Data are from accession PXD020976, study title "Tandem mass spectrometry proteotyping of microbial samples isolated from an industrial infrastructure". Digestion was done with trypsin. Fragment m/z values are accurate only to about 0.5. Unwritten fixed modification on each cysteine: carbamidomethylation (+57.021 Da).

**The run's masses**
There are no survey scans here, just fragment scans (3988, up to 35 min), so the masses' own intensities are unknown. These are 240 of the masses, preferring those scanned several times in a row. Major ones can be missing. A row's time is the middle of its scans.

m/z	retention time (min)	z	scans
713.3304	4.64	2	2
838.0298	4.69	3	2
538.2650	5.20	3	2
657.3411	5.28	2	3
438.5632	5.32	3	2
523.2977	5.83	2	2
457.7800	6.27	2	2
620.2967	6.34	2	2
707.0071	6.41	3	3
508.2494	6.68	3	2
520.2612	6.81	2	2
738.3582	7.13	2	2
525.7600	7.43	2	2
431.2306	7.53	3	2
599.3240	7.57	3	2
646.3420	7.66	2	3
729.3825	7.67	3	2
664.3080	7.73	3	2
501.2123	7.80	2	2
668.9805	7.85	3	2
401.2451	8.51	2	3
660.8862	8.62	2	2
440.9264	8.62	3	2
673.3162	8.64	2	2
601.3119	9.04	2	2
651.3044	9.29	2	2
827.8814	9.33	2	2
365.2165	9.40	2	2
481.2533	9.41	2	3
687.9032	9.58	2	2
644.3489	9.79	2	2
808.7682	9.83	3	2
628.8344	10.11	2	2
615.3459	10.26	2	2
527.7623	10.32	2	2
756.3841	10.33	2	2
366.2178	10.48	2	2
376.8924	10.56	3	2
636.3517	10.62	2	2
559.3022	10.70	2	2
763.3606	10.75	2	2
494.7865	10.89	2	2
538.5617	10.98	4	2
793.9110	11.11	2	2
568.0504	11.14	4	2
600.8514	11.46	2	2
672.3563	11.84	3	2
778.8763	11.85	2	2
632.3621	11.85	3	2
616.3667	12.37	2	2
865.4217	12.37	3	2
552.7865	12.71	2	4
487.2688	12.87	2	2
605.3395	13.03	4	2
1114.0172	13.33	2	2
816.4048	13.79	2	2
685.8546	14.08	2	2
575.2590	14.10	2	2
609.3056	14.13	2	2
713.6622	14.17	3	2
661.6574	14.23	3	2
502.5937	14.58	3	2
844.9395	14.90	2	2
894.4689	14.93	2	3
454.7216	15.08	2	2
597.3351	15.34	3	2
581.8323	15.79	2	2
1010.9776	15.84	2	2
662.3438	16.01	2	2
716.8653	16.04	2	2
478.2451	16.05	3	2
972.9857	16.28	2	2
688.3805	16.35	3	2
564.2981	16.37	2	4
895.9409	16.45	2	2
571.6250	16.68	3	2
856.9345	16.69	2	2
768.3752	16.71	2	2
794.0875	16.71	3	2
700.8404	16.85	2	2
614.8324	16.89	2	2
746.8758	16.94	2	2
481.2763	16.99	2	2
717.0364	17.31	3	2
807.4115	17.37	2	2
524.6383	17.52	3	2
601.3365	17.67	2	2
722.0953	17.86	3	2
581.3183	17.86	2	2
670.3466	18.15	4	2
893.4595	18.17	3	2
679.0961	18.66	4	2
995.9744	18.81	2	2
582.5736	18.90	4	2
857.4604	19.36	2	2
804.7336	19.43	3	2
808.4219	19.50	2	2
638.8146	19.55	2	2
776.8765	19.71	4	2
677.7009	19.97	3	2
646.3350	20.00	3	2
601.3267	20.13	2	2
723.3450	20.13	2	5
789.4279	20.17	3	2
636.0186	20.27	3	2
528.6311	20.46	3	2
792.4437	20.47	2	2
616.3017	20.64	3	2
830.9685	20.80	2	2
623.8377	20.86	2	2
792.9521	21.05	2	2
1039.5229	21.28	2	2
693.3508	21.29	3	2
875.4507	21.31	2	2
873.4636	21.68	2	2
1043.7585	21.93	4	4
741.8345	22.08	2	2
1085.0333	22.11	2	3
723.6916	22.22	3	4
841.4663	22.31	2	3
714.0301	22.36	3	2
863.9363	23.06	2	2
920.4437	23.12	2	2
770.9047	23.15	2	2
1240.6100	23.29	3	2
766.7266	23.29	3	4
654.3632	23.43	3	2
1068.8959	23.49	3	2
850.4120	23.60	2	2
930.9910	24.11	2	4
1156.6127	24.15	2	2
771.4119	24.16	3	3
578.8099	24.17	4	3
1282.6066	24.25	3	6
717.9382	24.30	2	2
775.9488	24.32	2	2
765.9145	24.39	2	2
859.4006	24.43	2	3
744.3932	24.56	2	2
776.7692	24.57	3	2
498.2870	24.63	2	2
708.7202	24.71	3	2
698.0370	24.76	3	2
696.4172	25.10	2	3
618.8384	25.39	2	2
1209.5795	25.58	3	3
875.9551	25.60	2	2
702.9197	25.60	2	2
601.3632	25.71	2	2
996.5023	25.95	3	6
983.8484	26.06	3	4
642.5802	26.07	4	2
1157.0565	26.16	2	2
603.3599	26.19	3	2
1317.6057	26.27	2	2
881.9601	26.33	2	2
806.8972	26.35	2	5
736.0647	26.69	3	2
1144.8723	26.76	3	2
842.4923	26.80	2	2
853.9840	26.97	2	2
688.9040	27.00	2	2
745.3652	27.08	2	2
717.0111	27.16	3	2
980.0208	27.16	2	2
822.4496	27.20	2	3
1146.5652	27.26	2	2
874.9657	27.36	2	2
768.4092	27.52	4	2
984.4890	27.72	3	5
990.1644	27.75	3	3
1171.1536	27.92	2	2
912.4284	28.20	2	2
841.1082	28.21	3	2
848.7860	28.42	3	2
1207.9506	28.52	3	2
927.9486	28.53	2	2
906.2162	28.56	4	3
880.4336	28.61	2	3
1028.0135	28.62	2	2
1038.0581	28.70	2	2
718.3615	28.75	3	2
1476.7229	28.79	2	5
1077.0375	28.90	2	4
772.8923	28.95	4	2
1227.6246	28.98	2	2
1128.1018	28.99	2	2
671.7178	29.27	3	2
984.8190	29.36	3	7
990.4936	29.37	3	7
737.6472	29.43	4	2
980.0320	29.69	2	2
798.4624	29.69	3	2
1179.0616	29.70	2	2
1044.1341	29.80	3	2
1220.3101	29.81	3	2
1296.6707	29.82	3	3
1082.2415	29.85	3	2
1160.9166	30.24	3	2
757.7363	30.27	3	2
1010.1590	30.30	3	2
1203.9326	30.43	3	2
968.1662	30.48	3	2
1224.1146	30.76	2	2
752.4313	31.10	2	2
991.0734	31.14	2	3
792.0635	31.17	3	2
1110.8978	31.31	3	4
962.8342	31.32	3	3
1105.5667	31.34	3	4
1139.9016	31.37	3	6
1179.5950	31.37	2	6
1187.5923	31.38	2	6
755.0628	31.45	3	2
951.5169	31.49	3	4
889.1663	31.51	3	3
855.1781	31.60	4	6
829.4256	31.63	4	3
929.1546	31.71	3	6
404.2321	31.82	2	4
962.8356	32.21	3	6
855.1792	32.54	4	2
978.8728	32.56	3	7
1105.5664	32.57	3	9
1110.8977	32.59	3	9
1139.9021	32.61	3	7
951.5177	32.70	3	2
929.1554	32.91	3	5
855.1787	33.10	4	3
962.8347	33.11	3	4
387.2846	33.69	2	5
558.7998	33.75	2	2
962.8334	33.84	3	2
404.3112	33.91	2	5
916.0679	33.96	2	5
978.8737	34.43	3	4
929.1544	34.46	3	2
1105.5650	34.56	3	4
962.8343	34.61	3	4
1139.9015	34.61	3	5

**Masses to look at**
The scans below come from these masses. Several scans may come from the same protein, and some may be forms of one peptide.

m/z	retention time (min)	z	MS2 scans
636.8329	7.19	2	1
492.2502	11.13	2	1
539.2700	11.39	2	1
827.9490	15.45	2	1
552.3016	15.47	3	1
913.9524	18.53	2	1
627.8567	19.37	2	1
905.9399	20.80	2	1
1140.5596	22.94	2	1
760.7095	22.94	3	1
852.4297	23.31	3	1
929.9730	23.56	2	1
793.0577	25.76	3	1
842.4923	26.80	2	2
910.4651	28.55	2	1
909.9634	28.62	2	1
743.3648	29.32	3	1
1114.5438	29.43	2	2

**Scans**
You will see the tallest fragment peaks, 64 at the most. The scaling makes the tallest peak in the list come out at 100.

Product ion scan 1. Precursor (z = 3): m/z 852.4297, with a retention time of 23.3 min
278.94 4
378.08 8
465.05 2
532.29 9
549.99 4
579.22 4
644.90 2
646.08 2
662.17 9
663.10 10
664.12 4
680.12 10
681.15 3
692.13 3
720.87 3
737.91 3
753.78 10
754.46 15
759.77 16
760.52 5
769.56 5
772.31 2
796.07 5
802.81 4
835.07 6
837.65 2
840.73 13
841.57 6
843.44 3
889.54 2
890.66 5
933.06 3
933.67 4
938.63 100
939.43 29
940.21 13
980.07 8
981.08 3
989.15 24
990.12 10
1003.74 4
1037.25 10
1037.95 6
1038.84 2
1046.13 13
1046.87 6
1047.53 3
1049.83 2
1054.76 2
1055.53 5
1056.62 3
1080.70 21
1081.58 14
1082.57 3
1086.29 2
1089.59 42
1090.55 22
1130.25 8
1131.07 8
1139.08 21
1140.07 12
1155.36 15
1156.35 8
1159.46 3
Proposed sequence: MFVSNTPGMQTAVNGFLIDTGAKR (prob. 0.90)
Protein: Metallo-beta-lactamase domain-containing protein (R38712_01335, A0ABN9I214, Ralstonia pickettii)
Fragment assignments: {"b2": 278.94, "b3": 378.08, "b4": 465.05, "y5": 532.29, "b5": 579.22, "b6-H2O": 662.17, "b6-NH3": 663.10, "b6-NH3+i": 664.12, "b6": 680.12, "b6+i": 681.15, "y15^2": 796.07, "y18^2": 938.63, "y19^2": 989.15, "y20^2": 1046.13, "y21-H2O^2": 1080.70, "y21^2": 1089.59, "y22-H2O^2": 1130.25, "y22^2": 1139.08}

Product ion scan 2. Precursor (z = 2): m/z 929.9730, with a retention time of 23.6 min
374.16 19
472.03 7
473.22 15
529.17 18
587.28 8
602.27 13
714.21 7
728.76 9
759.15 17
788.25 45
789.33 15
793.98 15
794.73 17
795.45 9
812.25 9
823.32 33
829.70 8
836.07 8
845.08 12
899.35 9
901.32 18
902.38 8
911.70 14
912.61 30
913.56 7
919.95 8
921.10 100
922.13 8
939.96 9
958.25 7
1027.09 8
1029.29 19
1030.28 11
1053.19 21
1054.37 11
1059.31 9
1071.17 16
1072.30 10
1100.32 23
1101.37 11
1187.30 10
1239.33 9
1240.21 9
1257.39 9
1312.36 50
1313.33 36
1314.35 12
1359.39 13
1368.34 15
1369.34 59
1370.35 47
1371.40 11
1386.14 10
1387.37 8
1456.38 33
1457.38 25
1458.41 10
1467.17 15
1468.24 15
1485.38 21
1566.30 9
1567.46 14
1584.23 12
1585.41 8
Proposed sequence: LGTMSGPDAQIWEVVQK (prob. 0.99)
Protein: Lipoprotein (metQ_3, A0A1C0XBW4, Ralstonia pickettii)
Fragment assignments: {"y3": 374.16, "b5-H2O": 472.03, "y4": 473.22, "b6-H2O": 529.17, "y5": 602.27, "y13^2": 728.76, "b8": 759.15, "y6": 788.25, "y6+i": 789.33, "y7": 901.32, "y7+i": 902.38, "prec-H2O^2": 921.10, "b10": 958.25, "y8": 1029.29, "y8+i": 1030.28, "b11-H2O": 1053.19, "b11-H2O+i": 1054.37, "b11": 1071.17, "b11+i": 1072.30, "y9": 1100.32, "y9+i": 1101.37, "b12-H2O": 1239.33, "b12-H2O+i": 1240.21, "b12": 1257.39, "y11": 1312.36, "y11+i": 1313.33, "b13-H2O": 1368.34, "y12": 1369.34, "y12+i": 1370.35, "y13": 1456.38, "y13+i": 1457.38, "b14": 1485.38, "b15-NH3": 1567.46}

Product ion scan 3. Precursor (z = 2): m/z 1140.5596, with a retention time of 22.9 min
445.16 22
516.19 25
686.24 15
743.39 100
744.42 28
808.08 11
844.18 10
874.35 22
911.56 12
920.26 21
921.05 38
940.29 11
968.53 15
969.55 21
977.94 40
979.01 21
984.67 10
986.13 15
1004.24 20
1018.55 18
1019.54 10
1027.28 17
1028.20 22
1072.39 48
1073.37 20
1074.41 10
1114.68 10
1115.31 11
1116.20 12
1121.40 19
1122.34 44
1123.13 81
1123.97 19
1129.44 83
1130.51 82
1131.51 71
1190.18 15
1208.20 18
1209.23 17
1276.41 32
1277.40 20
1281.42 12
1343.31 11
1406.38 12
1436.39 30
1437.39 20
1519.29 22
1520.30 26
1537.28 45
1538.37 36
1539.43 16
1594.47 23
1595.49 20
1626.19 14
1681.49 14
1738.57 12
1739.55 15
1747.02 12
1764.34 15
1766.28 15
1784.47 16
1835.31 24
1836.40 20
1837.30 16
Proposed sequence: ILVDTGSGTCFGPTMGGLAGNVR (prob. 0.99)
Protein: Metallo-beta-lactamase domain-containing protein (R38712_01335, A0ABN9I214, Ralstonia pickettii)
Fragment assignments: {"y4": 445.16, "y5": 516.19, "y7 or b7": 686.24, "y8 or b8": 743.39, "b9": 844.18, "y9": 874.35, "y19^2": 920.26, "y20^2": 977.94, "b10-H2O": 986.13, "b10": 1004.24, "y21^2": 1027.28, "y11": 1072.39, "y11+i": 1073.37, "y12": 1129.44, "y13": 1276.41, "y13+i": 1277.40, "b14": 1406.38, "y14": 1436.39, "y14+i": 1437.39, "y15 or b15": 1537.28, "b16 or y16": 1594.47, "y17": 1681.49, "y18": 1738.57, "y18+i": 1739.55}

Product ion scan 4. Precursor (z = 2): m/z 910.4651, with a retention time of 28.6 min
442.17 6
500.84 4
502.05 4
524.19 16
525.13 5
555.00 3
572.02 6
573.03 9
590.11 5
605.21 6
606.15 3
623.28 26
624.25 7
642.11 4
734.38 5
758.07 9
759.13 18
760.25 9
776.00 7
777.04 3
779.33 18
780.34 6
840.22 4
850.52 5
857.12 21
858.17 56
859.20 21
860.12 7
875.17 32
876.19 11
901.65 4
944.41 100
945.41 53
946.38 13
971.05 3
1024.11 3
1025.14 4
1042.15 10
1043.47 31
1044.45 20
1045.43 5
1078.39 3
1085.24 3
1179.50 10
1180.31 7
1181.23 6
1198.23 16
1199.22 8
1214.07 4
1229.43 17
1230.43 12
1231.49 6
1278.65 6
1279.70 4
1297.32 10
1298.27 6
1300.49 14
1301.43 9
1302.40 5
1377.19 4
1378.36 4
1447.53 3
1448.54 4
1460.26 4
Proposed sequence: EGNAFAWVPIEYGPLR as its M+1 isotope (prob. 0.99)
Protein: Metallo-beta-lactamase domain-containing protein (R38712_01335, A0ABN9I214, Ralstonia pickettii)
Fragment assignments: {"y4": 442.17, "b5-NH3": 502.05, "b6-H2O": 572.02, "b6-NH3": 573.03, "b6": 590.11, "y5": 605.21, "y5+i": 606.15, "y6": 734.38, "b7-H2O": 758.07, "b7-NH3": 759.13, "b7-NH3+i": 760.25, "b7": 776.00, "b7+i": 777.04, "b8-H2O": 857.12, "b8-NH3": 858.17, "b8-NH3+i": 859.20, "b8": 875.17, "b8+i": 876.19, "y8": 944.41, "y8+i": 945.41, "y9": 1043.47, "y9+i": 1044.45, "b10": 1085.24, "y10": 1229.43, "y10+i": 1230.43, "y11": 1300.49, "y11+i": 1301.43, "y12": 1447.53, "y12+i": 1448.54}

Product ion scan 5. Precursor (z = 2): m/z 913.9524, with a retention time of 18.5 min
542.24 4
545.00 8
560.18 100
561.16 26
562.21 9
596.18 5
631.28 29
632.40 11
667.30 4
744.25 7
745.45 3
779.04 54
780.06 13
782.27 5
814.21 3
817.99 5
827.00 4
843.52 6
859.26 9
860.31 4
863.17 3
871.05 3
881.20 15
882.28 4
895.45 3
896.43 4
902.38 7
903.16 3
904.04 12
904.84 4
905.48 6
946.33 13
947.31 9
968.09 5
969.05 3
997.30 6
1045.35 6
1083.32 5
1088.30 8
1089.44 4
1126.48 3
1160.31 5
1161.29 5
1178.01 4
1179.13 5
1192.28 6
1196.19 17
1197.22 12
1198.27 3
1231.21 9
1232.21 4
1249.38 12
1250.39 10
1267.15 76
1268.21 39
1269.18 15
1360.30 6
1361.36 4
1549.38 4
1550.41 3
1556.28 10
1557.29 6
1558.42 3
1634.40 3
Proposed sequence: AAGAPVEADVSDLAPGQMK (prob. 0.99)
Protein: Ubiquinol-cytochrome c reductase iron-sulfur subunit (petA, A0A1C0XLE7, Ralstonia pickettii)
Fragment assignments: {"y5": 560.18, "y5+i": 561.16, "b7": 596.18, "y6": 631.28, "y6+i": 632.40, "b8": 667.30, "y7": 744.25, "y15^2": 779.04, "b9": 782.27, "y16^2": 814.21, "y8": 859.26, "y8+i": 860.31, "b10-H2O": 863.17, "b10": 881.20, "b10+i": 882.28, "y9": 946.33, "y9+i": 947.31, "b11": 968.09, "b11+i": 969.05, "y10": 1045.35, "b12": 1083.32, "y11": 1160.31, "b13": 1196.19, "b13+i": 1197.22, "y12": 1231.21, "y12+i": 1232.21, "b14-H2O": 1249.38, "b14-H2O+i": 1250.39, "b14": 1267.15, "b14+i": 1268.21, "b17": 1549.38, "b17+i": 1550.41, "y15": 1556.28, "y15+i": 1557.29}

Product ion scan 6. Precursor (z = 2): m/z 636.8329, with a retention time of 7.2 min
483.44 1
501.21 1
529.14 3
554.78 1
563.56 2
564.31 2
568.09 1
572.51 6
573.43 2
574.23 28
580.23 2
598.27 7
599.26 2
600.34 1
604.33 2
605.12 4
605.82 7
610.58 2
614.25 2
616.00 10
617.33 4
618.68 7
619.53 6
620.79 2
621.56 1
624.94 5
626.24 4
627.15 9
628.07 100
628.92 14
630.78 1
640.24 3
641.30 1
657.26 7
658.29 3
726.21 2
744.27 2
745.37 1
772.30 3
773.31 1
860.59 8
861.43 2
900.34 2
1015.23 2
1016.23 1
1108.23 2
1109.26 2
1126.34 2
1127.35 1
Proposed sequence: EKDKDQPWVK (prob. 0.99)
Protein: Lipoprotein (metQ_3, A0A1C0XBW4, Ralstonia pickettii)
Fragment assignments: {"y4": 529.14, "b5-H2O": 598.27, "b5": 616.00, "prec-H2O^2": 628.07, "y5-NH3": 640.24, "y5-NH3+i": 641.30, "y5": 657.26, "y5+i": 658.29, "y6": 772.30, "y6+i": 773.31, "y7": 900.34}

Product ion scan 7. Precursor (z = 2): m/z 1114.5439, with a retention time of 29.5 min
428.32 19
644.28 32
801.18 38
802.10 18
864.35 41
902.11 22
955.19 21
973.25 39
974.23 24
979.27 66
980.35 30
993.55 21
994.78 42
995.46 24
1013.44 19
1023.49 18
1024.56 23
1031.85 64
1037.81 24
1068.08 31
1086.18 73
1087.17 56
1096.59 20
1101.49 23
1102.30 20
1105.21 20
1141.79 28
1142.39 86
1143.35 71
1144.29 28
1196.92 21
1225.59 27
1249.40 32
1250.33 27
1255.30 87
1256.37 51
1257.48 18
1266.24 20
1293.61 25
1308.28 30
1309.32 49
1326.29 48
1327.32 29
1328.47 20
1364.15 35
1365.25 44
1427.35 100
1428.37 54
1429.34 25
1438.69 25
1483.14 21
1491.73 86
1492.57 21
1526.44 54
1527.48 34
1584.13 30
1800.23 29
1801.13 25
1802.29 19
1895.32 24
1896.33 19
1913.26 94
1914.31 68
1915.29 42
Proposed sequence: MALGDDVVTALYDGYTDLPAK (prob. 0.99)
Protein: Metallo-beta-lactamase domain-containing protein (R38712_01335, A0ABN9I214, Ralstonia pickettii)
Fragment assignments: {"y4": 428.32, "y6": 644.28, "b8": 801.18, "b8+i": 802.10, "y8": 864.35, "b9": 902.11, "b10-H2O": 955.19, "b10": 973.25, "b10+i": 974.23, "y9": 979.27, "y9+i": 980.35, "y19^2": 1013.44, "b11": 1086.18, "b11+i": 1087.17, "prec-H2O^2": 1105.21, "y10": 1142.39, "y10+i": 1143.35, "b12": 1249.40, "b12+i": 1250.33, "y11": 1255.30, "y11+i": 1256.37, "y12": 1326.29, "y12+i": 1327.32, "y13": 1427.35, "y13+i": 1428.37, "y14": 1526.44, "y14+i": 1527.48}

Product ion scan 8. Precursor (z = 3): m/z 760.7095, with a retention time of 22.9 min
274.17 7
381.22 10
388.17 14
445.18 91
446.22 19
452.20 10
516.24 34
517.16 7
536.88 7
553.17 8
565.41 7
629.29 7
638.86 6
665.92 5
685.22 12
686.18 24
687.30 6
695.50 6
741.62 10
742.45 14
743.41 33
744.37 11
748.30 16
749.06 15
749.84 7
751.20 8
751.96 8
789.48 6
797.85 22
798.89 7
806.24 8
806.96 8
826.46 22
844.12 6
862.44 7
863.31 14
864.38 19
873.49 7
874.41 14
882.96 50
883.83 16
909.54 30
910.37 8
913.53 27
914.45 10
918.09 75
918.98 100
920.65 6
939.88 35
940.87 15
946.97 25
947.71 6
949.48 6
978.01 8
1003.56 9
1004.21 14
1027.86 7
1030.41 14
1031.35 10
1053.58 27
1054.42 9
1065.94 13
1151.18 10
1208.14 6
Same neutral mass as scan 3, at another charge and at about the same time. Recurring here: scan 3's y4, y5, y9, y19^2 and y20^2.
Proposed sequence: ILVDTGSGTCFGPTMGGLAGNVR (prob. 0.99)
Protein: Metallo-beta-lactamase domain-containing protein (R38712_01335, A0ABN9I214, Ralstonia pickettii)
Fragment assignments: {"y2": 274.17, "y3": 388.17, "y4": 445.18, "y4+i": 446.22, "y5": 516.24, "y5+i": 517.16, "y11^2": 536.88, "y12^2": 565.41, "y6": 629.29, "y13^2": 638.86, "b7 or y7": 686.18, "y8": 743.41, "y8+i": 744.37, "y16^2 or b16^2": 797.85, "b17^2 or b9-H2O": 826.46, "y9": 874.41, "b18^2": 882.96, "b19-H2O^2": 909.54, "b19^2": 918.09, "y19^2": 920.65, "b20^2": 946.97, "y20^2": 978.01, "b21^2": 1004.21, "b22^2": 1053.58}

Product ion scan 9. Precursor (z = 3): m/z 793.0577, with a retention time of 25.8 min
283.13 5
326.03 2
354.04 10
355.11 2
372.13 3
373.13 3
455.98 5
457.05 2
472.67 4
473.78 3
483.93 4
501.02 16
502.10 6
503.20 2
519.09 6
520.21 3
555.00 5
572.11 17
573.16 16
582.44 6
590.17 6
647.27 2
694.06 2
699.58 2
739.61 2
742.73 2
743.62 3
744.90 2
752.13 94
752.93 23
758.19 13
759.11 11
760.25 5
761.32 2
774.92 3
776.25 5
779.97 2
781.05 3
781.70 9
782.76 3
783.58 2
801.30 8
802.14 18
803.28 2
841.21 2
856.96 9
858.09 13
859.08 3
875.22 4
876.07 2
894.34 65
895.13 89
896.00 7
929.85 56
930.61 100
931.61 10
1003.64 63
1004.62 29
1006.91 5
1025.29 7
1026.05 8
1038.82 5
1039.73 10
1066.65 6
Proposed sequence: EGNAFAWVPIEYGPLRTDRAD (prob. 0.99)
Protein: Metallo-beta-lactamase domain-containing protein (R38712_01335, A0ABN9I214, Ralstonia pickettii)
Fragment assignments: {"b3-H2O": 283.13, "b4-H2O": 354.04, "b4": 372.13, "y9^2 or b5-H2O": 501.02, "b5": 519.09, "b6-H2O": 572.11, "y10^2": 582.44, "b6": 590.17, "y13^2": 752.13, "b7-H2O or b14-NH3^2": 758.19, "b7": 776.25, "y14^2": 801.30, "y15^2": 894.34, "y16^2": 929.85, "y17^2": 1003.64}

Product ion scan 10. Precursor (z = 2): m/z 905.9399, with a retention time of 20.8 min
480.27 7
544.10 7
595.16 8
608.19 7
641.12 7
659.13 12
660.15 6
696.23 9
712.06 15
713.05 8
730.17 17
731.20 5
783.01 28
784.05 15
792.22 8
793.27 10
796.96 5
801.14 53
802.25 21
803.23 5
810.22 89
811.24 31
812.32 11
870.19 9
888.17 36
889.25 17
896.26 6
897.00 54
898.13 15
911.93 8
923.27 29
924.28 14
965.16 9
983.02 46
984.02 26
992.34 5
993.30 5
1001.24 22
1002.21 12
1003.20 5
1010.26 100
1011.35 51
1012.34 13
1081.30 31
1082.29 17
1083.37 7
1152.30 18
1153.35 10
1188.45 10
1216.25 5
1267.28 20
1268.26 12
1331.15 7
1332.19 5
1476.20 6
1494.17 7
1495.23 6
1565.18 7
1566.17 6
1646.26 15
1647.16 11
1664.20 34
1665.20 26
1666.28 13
Proposed sequence: SLDDLDAASINTDYAVK (prob. 0.99)
Protein: Lipoprotein (metQ_3, A0A1C0XBW4, Ralstonia pickettii)
Fragment assignments: {"y4": 480.27, "b5": 544.10, "y5": 595.16, "b6-H2O": 641.12, "b6": 659.13, "b6+i": 660.15, "y6": 696.23, "b7-H2O": 712.06, "b7": 730.17, "b7+i": 731.20, "y7-H2O": 792.22, "b8": 801.14, "b8+i": 802.25, "y7": 810.22, "y7+i": 811.24, "b9-H2O": 870.19, "b9": 888.17, "b9+i": 889.25, "prec-H2O^2": 897.00, "y8": 923.27, "y8+i": 924.28, "y9-H2O": 992.34, "y9-NH3": 993.30, "b10": 1001.24, "b10+i": 1002.21, "y9": 1010.26, "y9+i": 1011.35, "y10": 1081.30, "y10+i": 1082.29, "y11": 1152.30, "y11+i": 1153.35, "b12": 1216.25, "y12": 1267.28, "y12+i": 1268.26}

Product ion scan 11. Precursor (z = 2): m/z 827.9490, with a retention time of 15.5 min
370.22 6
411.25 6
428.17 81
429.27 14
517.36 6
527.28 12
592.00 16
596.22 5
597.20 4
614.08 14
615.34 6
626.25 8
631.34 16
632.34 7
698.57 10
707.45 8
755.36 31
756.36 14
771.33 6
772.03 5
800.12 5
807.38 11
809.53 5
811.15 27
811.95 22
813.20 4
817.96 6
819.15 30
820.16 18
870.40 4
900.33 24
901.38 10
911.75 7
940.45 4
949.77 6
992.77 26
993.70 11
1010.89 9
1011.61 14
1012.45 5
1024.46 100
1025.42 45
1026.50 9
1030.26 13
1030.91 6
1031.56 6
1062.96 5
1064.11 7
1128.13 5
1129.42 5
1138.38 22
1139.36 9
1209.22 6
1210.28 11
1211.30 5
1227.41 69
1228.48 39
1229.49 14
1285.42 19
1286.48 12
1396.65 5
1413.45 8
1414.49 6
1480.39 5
Proposed sequence: LKQFNPGDEVVPGVR (prob. 0.99)
Protein: Metallo-beta-lactamase domain-containing protein (R38712_01335, A0ABN9I214, Ralstonia pickettii)
Fragment assignments: {"b3": 370.22, "y4-NH3": 411.25, "y4": 428.17, "y4+i": 429.27, "b4": 517.36, "y5": 527.28, "y6": 626.25, "b5": 631.34, "b5+i": 632.34, "y13^2": 707.45, "y7": 755.36, "y7+i": 756.36, "y14^2": 771.33, "prec-H2O^2": 819.15, "y8": 870.40, "b8": 900.33, "b8+i": 901.38, "y10": 1024.46, "y10+i": 1025.42, "y11": 1138.38, "y11+i": 1139.36, "b11": 1227.41, "b11+i": 1228.48, "y13-NH3": 1396.65}

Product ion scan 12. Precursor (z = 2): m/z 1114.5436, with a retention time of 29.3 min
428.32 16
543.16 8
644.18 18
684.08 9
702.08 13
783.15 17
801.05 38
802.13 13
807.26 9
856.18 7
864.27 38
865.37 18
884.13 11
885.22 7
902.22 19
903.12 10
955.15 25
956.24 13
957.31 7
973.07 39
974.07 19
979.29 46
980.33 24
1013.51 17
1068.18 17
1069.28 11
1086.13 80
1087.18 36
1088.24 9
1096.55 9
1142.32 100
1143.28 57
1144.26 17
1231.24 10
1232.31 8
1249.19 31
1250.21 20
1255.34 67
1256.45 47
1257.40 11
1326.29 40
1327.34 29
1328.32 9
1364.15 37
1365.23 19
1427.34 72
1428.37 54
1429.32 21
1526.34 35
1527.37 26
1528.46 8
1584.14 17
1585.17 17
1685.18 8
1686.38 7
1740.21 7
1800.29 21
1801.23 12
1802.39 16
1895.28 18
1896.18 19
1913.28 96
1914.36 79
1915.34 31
Same precursor as scan 7 and at about the same time. The peaks in common include scan 7's y8, y9, y10, y11, y12, y13, y14 and y19^2.
Proposed sequence: MALGDDVVTALYDGYTDLPAK (prob. 0.99)
Protein: Metallo-beta-lactamase domain-containing protein (R38712_01335, A0ABN9I214, Ralstonia pickettii)
Fragment assignments: {"y5": 543.16, "y6": 644.18, "b7-H2O": 684.08, "b7": 702.08, "b8-H2O": 783.15, "b8": 801.05, "b8+i": 802.13, "y7": 807.26, "y8": 864.27, "y8+i": 865.37, "b9-H2O": 884.13, "b9-H2O+i": 885.22, "b9": 902.22, "b9+i": 903.12, "b10-H2O": 955.15, "b10-H2O+i": 956.24, "b10": 973.07, "b10+i": 974.07, "y9": 979.29, "y9+i": 980.33, "y19^2": 1013.51, "b11-H2O": 1068.18, "b11-H2O+i": 1069.28, "b11": 1086.13, "b11+i": 1087.18, "y10": 1142.32, "y10+i": 1143.28, "b12-H2O": 1231.24, "b12-H2O+i": 1232.31, "b12": 1249.19, "b12+i": 1250.21, "y11": 1255.34, "y11+i": 1256.45, "y12": 1326.29, "y12+i": 1327.34, "b13": 1364.15, "b13+i": 1365.23, "y13": 1427.34, "y13+i": 1428.37, "y14": 1526.34, "y14+i": 1527.37}

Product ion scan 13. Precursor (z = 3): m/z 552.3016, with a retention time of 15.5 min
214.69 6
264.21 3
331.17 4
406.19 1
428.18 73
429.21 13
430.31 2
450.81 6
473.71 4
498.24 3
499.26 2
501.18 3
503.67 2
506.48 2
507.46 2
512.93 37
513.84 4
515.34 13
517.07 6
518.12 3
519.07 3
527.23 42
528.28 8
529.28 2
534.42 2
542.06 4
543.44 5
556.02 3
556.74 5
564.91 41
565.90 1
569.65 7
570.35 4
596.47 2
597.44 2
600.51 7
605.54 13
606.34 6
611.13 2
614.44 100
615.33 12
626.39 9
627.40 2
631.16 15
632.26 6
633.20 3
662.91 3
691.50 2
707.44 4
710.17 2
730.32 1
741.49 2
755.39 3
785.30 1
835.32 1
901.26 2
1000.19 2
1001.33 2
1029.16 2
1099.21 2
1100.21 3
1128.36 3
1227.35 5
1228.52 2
Same neutral mass as scan 11, in a different charge state and at about the same time. Shared peaks include that scan's b4, b5, b11, y4, y5, y6, y7 and y13^2.
Proposed sequence: LKQFNPGDEVVPGVR (prob. 0.99)
Protein: Metallo-beta-lactamase domain-containing protein (R38712_01335, A0ABN9I214, Ralstonia pickettii)
Fragment assignments: {"y4^2": 214.69, "y5^2": 264.21, "y3": 331.17, "y4": 428.18, "y4+i": 429.21, "b8^2": 450.81, "y10^2": 512.93, "b9^2": 515.34, "b4": 517.07, "b4+i": 518.12, "y5": 527.23, "y5+i": 528.28, "b10^2": 564.91, "y11^2": 569.65, "b11-H2O^2 or b11-NH3^2": 605.54, "b11^2": 614.44, "y6": 626.39, "y6+i": 627.40, "b5": 631.16, "b5+i": 632.26, "b12^2": 662.91, "y13^2": 707.44, "y7": 755.39, "b7": 785.30, "b10": 1128.36, "b11": 1227.35, "b11+i": 1228.52}

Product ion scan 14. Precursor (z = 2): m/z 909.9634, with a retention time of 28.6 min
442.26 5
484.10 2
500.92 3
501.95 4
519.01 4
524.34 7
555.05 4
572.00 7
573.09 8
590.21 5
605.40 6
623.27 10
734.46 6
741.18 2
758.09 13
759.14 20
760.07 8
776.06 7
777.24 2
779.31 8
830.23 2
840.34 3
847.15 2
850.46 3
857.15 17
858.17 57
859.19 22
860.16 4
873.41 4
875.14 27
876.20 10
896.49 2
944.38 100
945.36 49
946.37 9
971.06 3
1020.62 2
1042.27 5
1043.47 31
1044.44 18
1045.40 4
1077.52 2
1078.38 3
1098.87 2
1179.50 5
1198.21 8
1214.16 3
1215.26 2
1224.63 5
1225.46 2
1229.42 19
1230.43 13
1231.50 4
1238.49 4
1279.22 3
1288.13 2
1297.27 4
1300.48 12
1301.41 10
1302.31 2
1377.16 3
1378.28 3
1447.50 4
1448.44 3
Against scan 9, this peptide measures about 558.24 Da lighter. The peaks in common include scan 9's b5, b6 and b7.
Proposed sequence: EGNAFAWVPIEYGPLR (prob. 0.99)
Protein: Metallo-beta-lactamase domain-containing protein (R38712_01335, A0ABN9I214, Ralstonia pickettii)
Fragment assignments: {"y4": 442.26, "b5-H2O": 500.92, "b5-NH3": 501.95, "b5": 519.01, "b6-H2O": 572.00, "b6-NH3": 573.09, "b6": 590.21, "b7-H2O": 758.09, "b7-NH3": 759.14, "b7-NH3+i": 760.07, "b7": 776.06, "b7+i": 777.24, "y7-NH3": 830.23, "b8-H2O": 857.15, "b8-NH3": 858.17, "b8-NH3+i": 859.19, "b8": 875.14, "b8+i": 876.20, "y8": 944.38, "y8+i": 945.36, "y9": 1043.47, "y9+i": 1044.44, "y10": 1229.42, "y10+i": 1230.43, "y11": 1300.48, "y11+i": 1301.41, "y12": 1447.50, "y12+i": 1448.44}

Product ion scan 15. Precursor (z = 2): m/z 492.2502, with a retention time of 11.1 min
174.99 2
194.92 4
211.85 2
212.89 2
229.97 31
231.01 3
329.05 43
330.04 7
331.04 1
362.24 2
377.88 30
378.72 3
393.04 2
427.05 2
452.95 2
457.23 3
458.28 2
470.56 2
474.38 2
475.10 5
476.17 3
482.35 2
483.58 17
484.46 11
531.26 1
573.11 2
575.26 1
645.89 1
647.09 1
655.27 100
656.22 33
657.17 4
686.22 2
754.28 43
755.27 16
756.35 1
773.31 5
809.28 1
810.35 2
Proposed sequence: TQVPGYYR (prob. 0.98)
Protein: Metallo-beta-lactamase domain-containing protein (R38712_01335, A0ABN9I214, Ralstonia pickettii)
Fragment assignments: {"y1": 174.99, "b2": 229.97, "b3": 329.05, "y6^2": 377.88, "y5": 655.27, "y5+i": 656.22, "y6": 754.28, "y6+i": 755.27, "b7": 809.28}

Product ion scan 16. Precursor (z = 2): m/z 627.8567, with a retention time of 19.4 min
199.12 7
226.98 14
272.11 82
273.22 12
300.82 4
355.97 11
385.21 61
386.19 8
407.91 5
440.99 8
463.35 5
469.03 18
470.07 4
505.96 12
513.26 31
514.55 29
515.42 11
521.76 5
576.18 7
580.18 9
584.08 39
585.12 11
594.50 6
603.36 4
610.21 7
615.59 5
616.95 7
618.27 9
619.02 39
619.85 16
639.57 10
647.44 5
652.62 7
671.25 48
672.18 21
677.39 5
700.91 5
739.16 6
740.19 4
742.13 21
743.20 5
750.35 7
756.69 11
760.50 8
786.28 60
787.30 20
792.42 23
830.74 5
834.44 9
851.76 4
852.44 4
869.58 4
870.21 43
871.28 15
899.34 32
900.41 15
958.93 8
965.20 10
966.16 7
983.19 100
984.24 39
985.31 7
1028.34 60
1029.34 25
Proposed sequence: LIELDSAQLPR (prob. 0.99)
Protein: Lipoprotein (metQ_3, A0A1C0XBW4, Ralstonia pickettii)
Fragment assignments: {"a2": 199.12, "b2": 226.98, "y2": 272.11, "b3": 355.97, "y3": 385.21, "y3+i": 386.19, "b4": 469.03, "b4+i": 470.07, "y4": 513.26, "y9^2": 514.55, "y5": 584.08, "y5+i": 585.12, "prec-H2O^2": 619.02, "y6": 671.25, "y6+i": 672.18, "b7": 742.13, "b7+i": 743.20, "y7": 786.28, "y7+i": 787.30, "b8-H2O": 852.44, "b8": 870.21, "b8+i": 871.28, "y8": 899.34, "y8+i": 900.41, "b9-H2O": 965.20, "b9-H2O+i": 966.16, "b9": 983.19, "b9+i": 984.24, "y9": 1028.34, "y9+i": 1029.34}

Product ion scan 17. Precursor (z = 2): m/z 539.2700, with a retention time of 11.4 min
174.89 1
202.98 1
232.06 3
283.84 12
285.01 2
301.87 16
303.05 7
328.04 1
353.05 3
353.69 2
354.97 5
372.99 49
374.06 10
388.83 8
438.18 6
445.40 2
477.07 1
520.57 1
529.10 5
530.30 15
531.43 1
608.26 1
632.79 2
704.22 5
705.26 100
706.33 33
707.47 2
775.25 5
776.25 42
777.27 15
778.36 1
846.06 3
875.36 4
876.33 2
Proposed sequence: DSVAPYAAAGR (prob. 0.99)
Protein: Metallo-beta-lactamase domain-containing protein (R38712_01335, A0ABN9I214, Ralstonia pickettii)
Fragment assignments: {"b2": 202.98, "y2": 232.06, "b3": 301.87, "y3": 303.05, "y7^2": 353.05, "b4-H2O": 354.97, "b4": 372.99, "y4": 374.06, "y8^2": 388.83, "y9^2": 438.18, "prec-H2O^2": 530.30, "b7": 704.22, "y7": 705.26, "y7+i": 706.33, "b8": 775.25, "y8": 776.25, "y8+i": 777.27, "y9": 875.36, "y9+i": 876.33}

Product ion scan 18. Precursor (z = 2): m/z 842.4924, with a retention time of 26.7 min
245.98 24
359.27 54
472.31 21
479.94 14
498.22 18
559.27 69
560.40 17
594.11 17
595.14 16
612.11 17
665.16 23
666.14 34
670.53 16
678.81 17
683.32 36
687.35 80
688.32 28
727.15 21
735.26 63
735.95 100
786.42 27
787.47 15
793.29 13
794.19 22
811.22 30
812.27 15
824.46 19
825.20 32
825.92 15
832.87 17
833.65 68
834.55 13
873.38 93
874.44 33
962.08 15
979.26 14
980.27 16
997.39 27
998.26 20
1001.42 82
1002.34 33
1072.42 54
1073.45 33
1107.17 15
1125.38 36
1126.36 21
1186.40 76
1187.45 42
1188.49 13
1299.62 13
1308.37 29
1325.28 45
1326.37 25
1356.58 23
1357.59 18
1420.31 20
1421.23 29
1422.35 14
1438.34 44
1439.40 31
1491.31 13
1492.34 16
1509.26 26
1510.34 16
Proposed sequence: TLLGLNAQSVQSLLAR (prob. 0.99)
Protein: Metallo-beta-lactamase domain-containing protein (R38712_01335, A0ABN9I214, Ralstonia pickettii)
Fragment assignments: {"y2": 245.98, "y3": 359.27, "y4": 472.31, "b5": 498.22, "y5": 559.27, "y5+i": 560.40, "b6-H2O": 594.11, "b6": 612.11, "b7-H2O": 665.16, "b7-NH3": 666.14, "y13^2": 678.81, "b7": 683.32, "y6": 687.35, "y6+i": 688.32, "y14^2": 735.26, "y7": 786.42, "y7+i": 787.47, "b8-H2O": 793.29, "b8-NH3": 794.19, "b8": 811.22, "b8+i": 812.27, "prec-H2O^2": 833.65, "y8": 873.38, "y8+i": 874.44, "b10-H2O": 979.26, "b10-NH3": 980.27, "b10": 997.39, "b10+i": 998.26, "y9": 1001.42, "y9+i": 1002.34, "y10": 1072.42, "y10+i": 1073.45, "b11": 1125.38, "b11+i": 1126.36, "y11": 1186.40, "y11+i": 1187.45, "y12": 1299.62, "y13": 1356.58, "y13+i": 1357.59}

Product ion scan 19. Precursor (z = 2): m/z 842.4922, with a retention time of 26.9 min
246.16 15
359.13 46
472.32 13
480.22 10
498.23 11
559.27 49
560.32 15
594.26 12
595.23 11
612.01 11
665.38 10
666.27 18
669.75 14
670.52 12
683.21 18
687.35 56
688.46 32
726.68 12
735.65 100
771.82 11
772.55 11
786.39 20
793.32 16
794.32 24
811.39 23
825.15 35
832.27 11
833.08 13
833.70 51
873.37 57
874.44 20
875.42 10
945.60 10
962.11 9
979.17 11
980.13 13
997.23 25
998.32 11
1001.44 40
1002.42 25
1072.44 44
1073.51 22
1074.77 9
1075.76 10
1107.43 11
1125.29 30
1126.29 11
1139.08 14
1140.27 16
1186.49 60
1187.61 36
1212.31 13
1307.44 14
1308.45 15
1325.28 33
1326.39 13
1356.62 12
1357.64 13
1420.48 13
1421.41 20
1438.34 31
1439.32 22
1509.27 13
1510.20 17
The same precursor as scan 18 and at about the same time. Recurring here: scan 18's y6, y7, y8, y9, y10, y11, y13 and y14^2.
Proposed sequence: TLLGLNAQSVQSLLAR (prob. 0.99)
Protein: Metallo-beta-lactamase domain-containing protein (R38712_01335, A0ABN9I214, Ralstonia pickettii)
Fragment assignments: {"y2": 246.16, "y3": 359.13, "y4": 472.32, "b5-H2O": 480.22, "b5": 498.23, "y5": 559.27, "y5+i": 560.32, "b6-H2O": 594.26, "b6": 612.01, "b7-H2O": 665.38, "b7-NH3": 666.27, "b7": 683.21, "y6": 687.35, "y6+i": 688.46, "y14^2": 735.65, "y7": 786.39, "b8-H2O": 793.32, "b8-NH3": 794.32, "b8": 811.39, "prec-H2O^2": 833.70, "y8": 873.37, "y8+i": 874.44, "y9": 1001.44, "y9+i": 1002.42, "y10": 1072.44, "y10+i": 1073.51, "b11-H2O": 1107.43, "y11": 1186.49, "y11+i": 1187.61, "b13-NH3": 1308.45, "y13": 1356.62}

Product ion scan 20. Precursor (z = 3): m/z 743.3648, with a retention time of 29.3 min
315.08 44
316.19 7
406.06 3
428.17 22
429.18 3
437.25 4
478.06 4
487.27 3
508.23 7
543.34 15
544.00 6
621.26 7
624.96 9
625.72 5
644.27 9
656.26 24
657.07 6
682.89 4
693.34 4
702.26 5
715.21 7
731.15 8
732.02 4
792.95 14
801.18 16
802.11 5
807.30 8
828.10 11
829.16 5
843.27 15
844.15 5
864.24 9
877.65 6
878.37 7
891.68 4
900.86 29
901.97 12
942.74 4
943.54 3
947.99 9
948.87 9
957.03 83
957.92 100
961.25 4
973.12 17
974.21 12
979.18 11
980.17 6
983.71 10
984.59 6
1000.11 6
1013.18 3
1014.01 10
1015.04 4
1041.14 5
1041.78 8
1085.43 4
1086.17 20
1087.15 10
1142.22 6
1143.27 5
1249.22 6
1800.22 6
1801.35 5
Same neutral mass as scan 12, in a different charge state and at about the same time. The peaks in common include that scan's b10, b11, y6, y7, y8, y9, y10 and y19^2.
Proposed sequence: MALGDDVVTALYDGYTDLPAK (prob. 0.99)
Protein: Metallo-beta-lactamase domain-containing protein (R38712_01335, A0ABN9I214, Ralstonia pickettii)
Fragment assignments: {"y3": 315.08, "y4": 428.17, "y4+i": 429.18, "b10-H2O^2": 478.06, "b10^2": 487.27, "y5 or b11^2": 543.34, "b12^2": 624.96, "y6": 644.27, "b13^2": 682.89, "b15^2": 792.95, "b8": 801.18, "b8+i": 802.11, "y7": 807.30, "b16^2": 843.27, "y8": 864.24, "b17-H2O^2": 891.68, "b17^2": 900.86, "y18-H2O^2": 947.99, "y18^2": 957.03, "b18^2": 957.92, "y9-H2O": 961.25, "b10": 973.12, "b10+i": 974.21, "y9": 979.18, "y9+i": 980.17, "y19^2": 1013.18, "b11": 1086.17, "b11+i": 1087.15, "y10": 1142.22}

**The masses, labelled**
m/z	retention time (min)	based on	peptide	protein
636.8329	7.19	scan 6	EKDKDQPWVK	Lipoprotein (A0A1C0XBW4)
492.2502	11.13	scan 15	TQVPGYYR	Metallo-beta-lactamase domain-containing protein (A0ABN9I214)
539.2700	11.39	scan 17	DSVAPYAAAGR	Metallo-beta-lactamase domain-containing protein (A0ABN9I214)
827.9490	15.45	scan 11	LKQFNPGDEVVPGVR	Metallo-beta-lactamase domain-containing protein (A0ABN9I214)
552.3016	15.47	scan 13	LKQFNPGDEVVPGVR	Metallo-beta-lactamase domain-containing protein (A0ABN9I214)
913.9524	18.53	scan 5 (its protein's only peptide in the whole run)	AAGAPVEADVSDLAPGQMK	petA (rests on one peptide)
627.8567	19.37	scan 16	LIELDSAQLPR	Lipoprotein (A0A1C0XBW4)
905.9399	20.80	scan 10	SLDDLDAASINTDYAVK	Lipoprotein (A0A1C0XBW4)
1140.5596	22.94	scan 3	ILVDTGSGTCFGPTMGGLAGNVR	Metallo-beta-lactamase domain-containing protein (A0ABN9I214)
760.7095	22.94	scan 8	ILVDTGSGTCFGPTMGGLAGNVR	Metallo-beta-lactamase domain-containing protein (A0ABN9I214)
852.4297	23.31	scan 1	MFVSNTPGMQTAVNGFLIDTGAKR	Metallo-beta-lactamase domain-containing protein (A0ABN9I214)
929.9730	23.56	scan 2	LGTMSGPDAQIWEVVQK	Lipoprotein (A0A1C0XBW4)
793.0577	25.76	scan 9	EGNAFAWVPIEYGPLRTDRAD	Metallo-beta-lactamase domain-containing protein (A0ABN9I214)
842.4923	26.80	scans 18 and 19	TLLGLNAQSVQSLLAR	Metallo-beta-lactamase domain-containing protein (A0ABN9I214)
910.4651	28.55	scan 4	EGNAFAWVPIEYGPLR as its M+1 isotope	Metallo-beta-lactamase domain-containing protein (A0ABN9I214)
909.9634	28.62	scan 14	EGNAFAWVPIEYGPLR	Metallo-beta-lactamase domain-containing protein (A0ABN9I214)
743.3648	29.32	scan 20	MALGDDVVTALYDGYTDLPAK	Metallo-beta-lactamase domain-containing protein (A0ABN9I214)
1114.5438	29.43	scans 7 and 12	MALGDDVVTALYDGYTDLPAK	Metallo-beta-lactamase domain-containing protein (A0ABN9I214)

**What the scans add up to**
- Scans 1, 3, 4, 7, 8, 9, 11, 12, 13, 14, 15, 17, 18, 19 and 20: 9 peptides of Metallo-beta-lactamase domain-containing protein (R38712_01335, A0ABN9I214, Ralstonia pickettii). These scans cover residues 40-131, 202-227 and 314-334 of its 334 residues.
- Scans 2, 6, 10 and 16: 4 peptides of Lipoprotein (metQ_3, A0A1C0XBW4, Ralstonia pickettii). These scans cover residues 32-48, 178-205 and 232-241 of its 268 residues.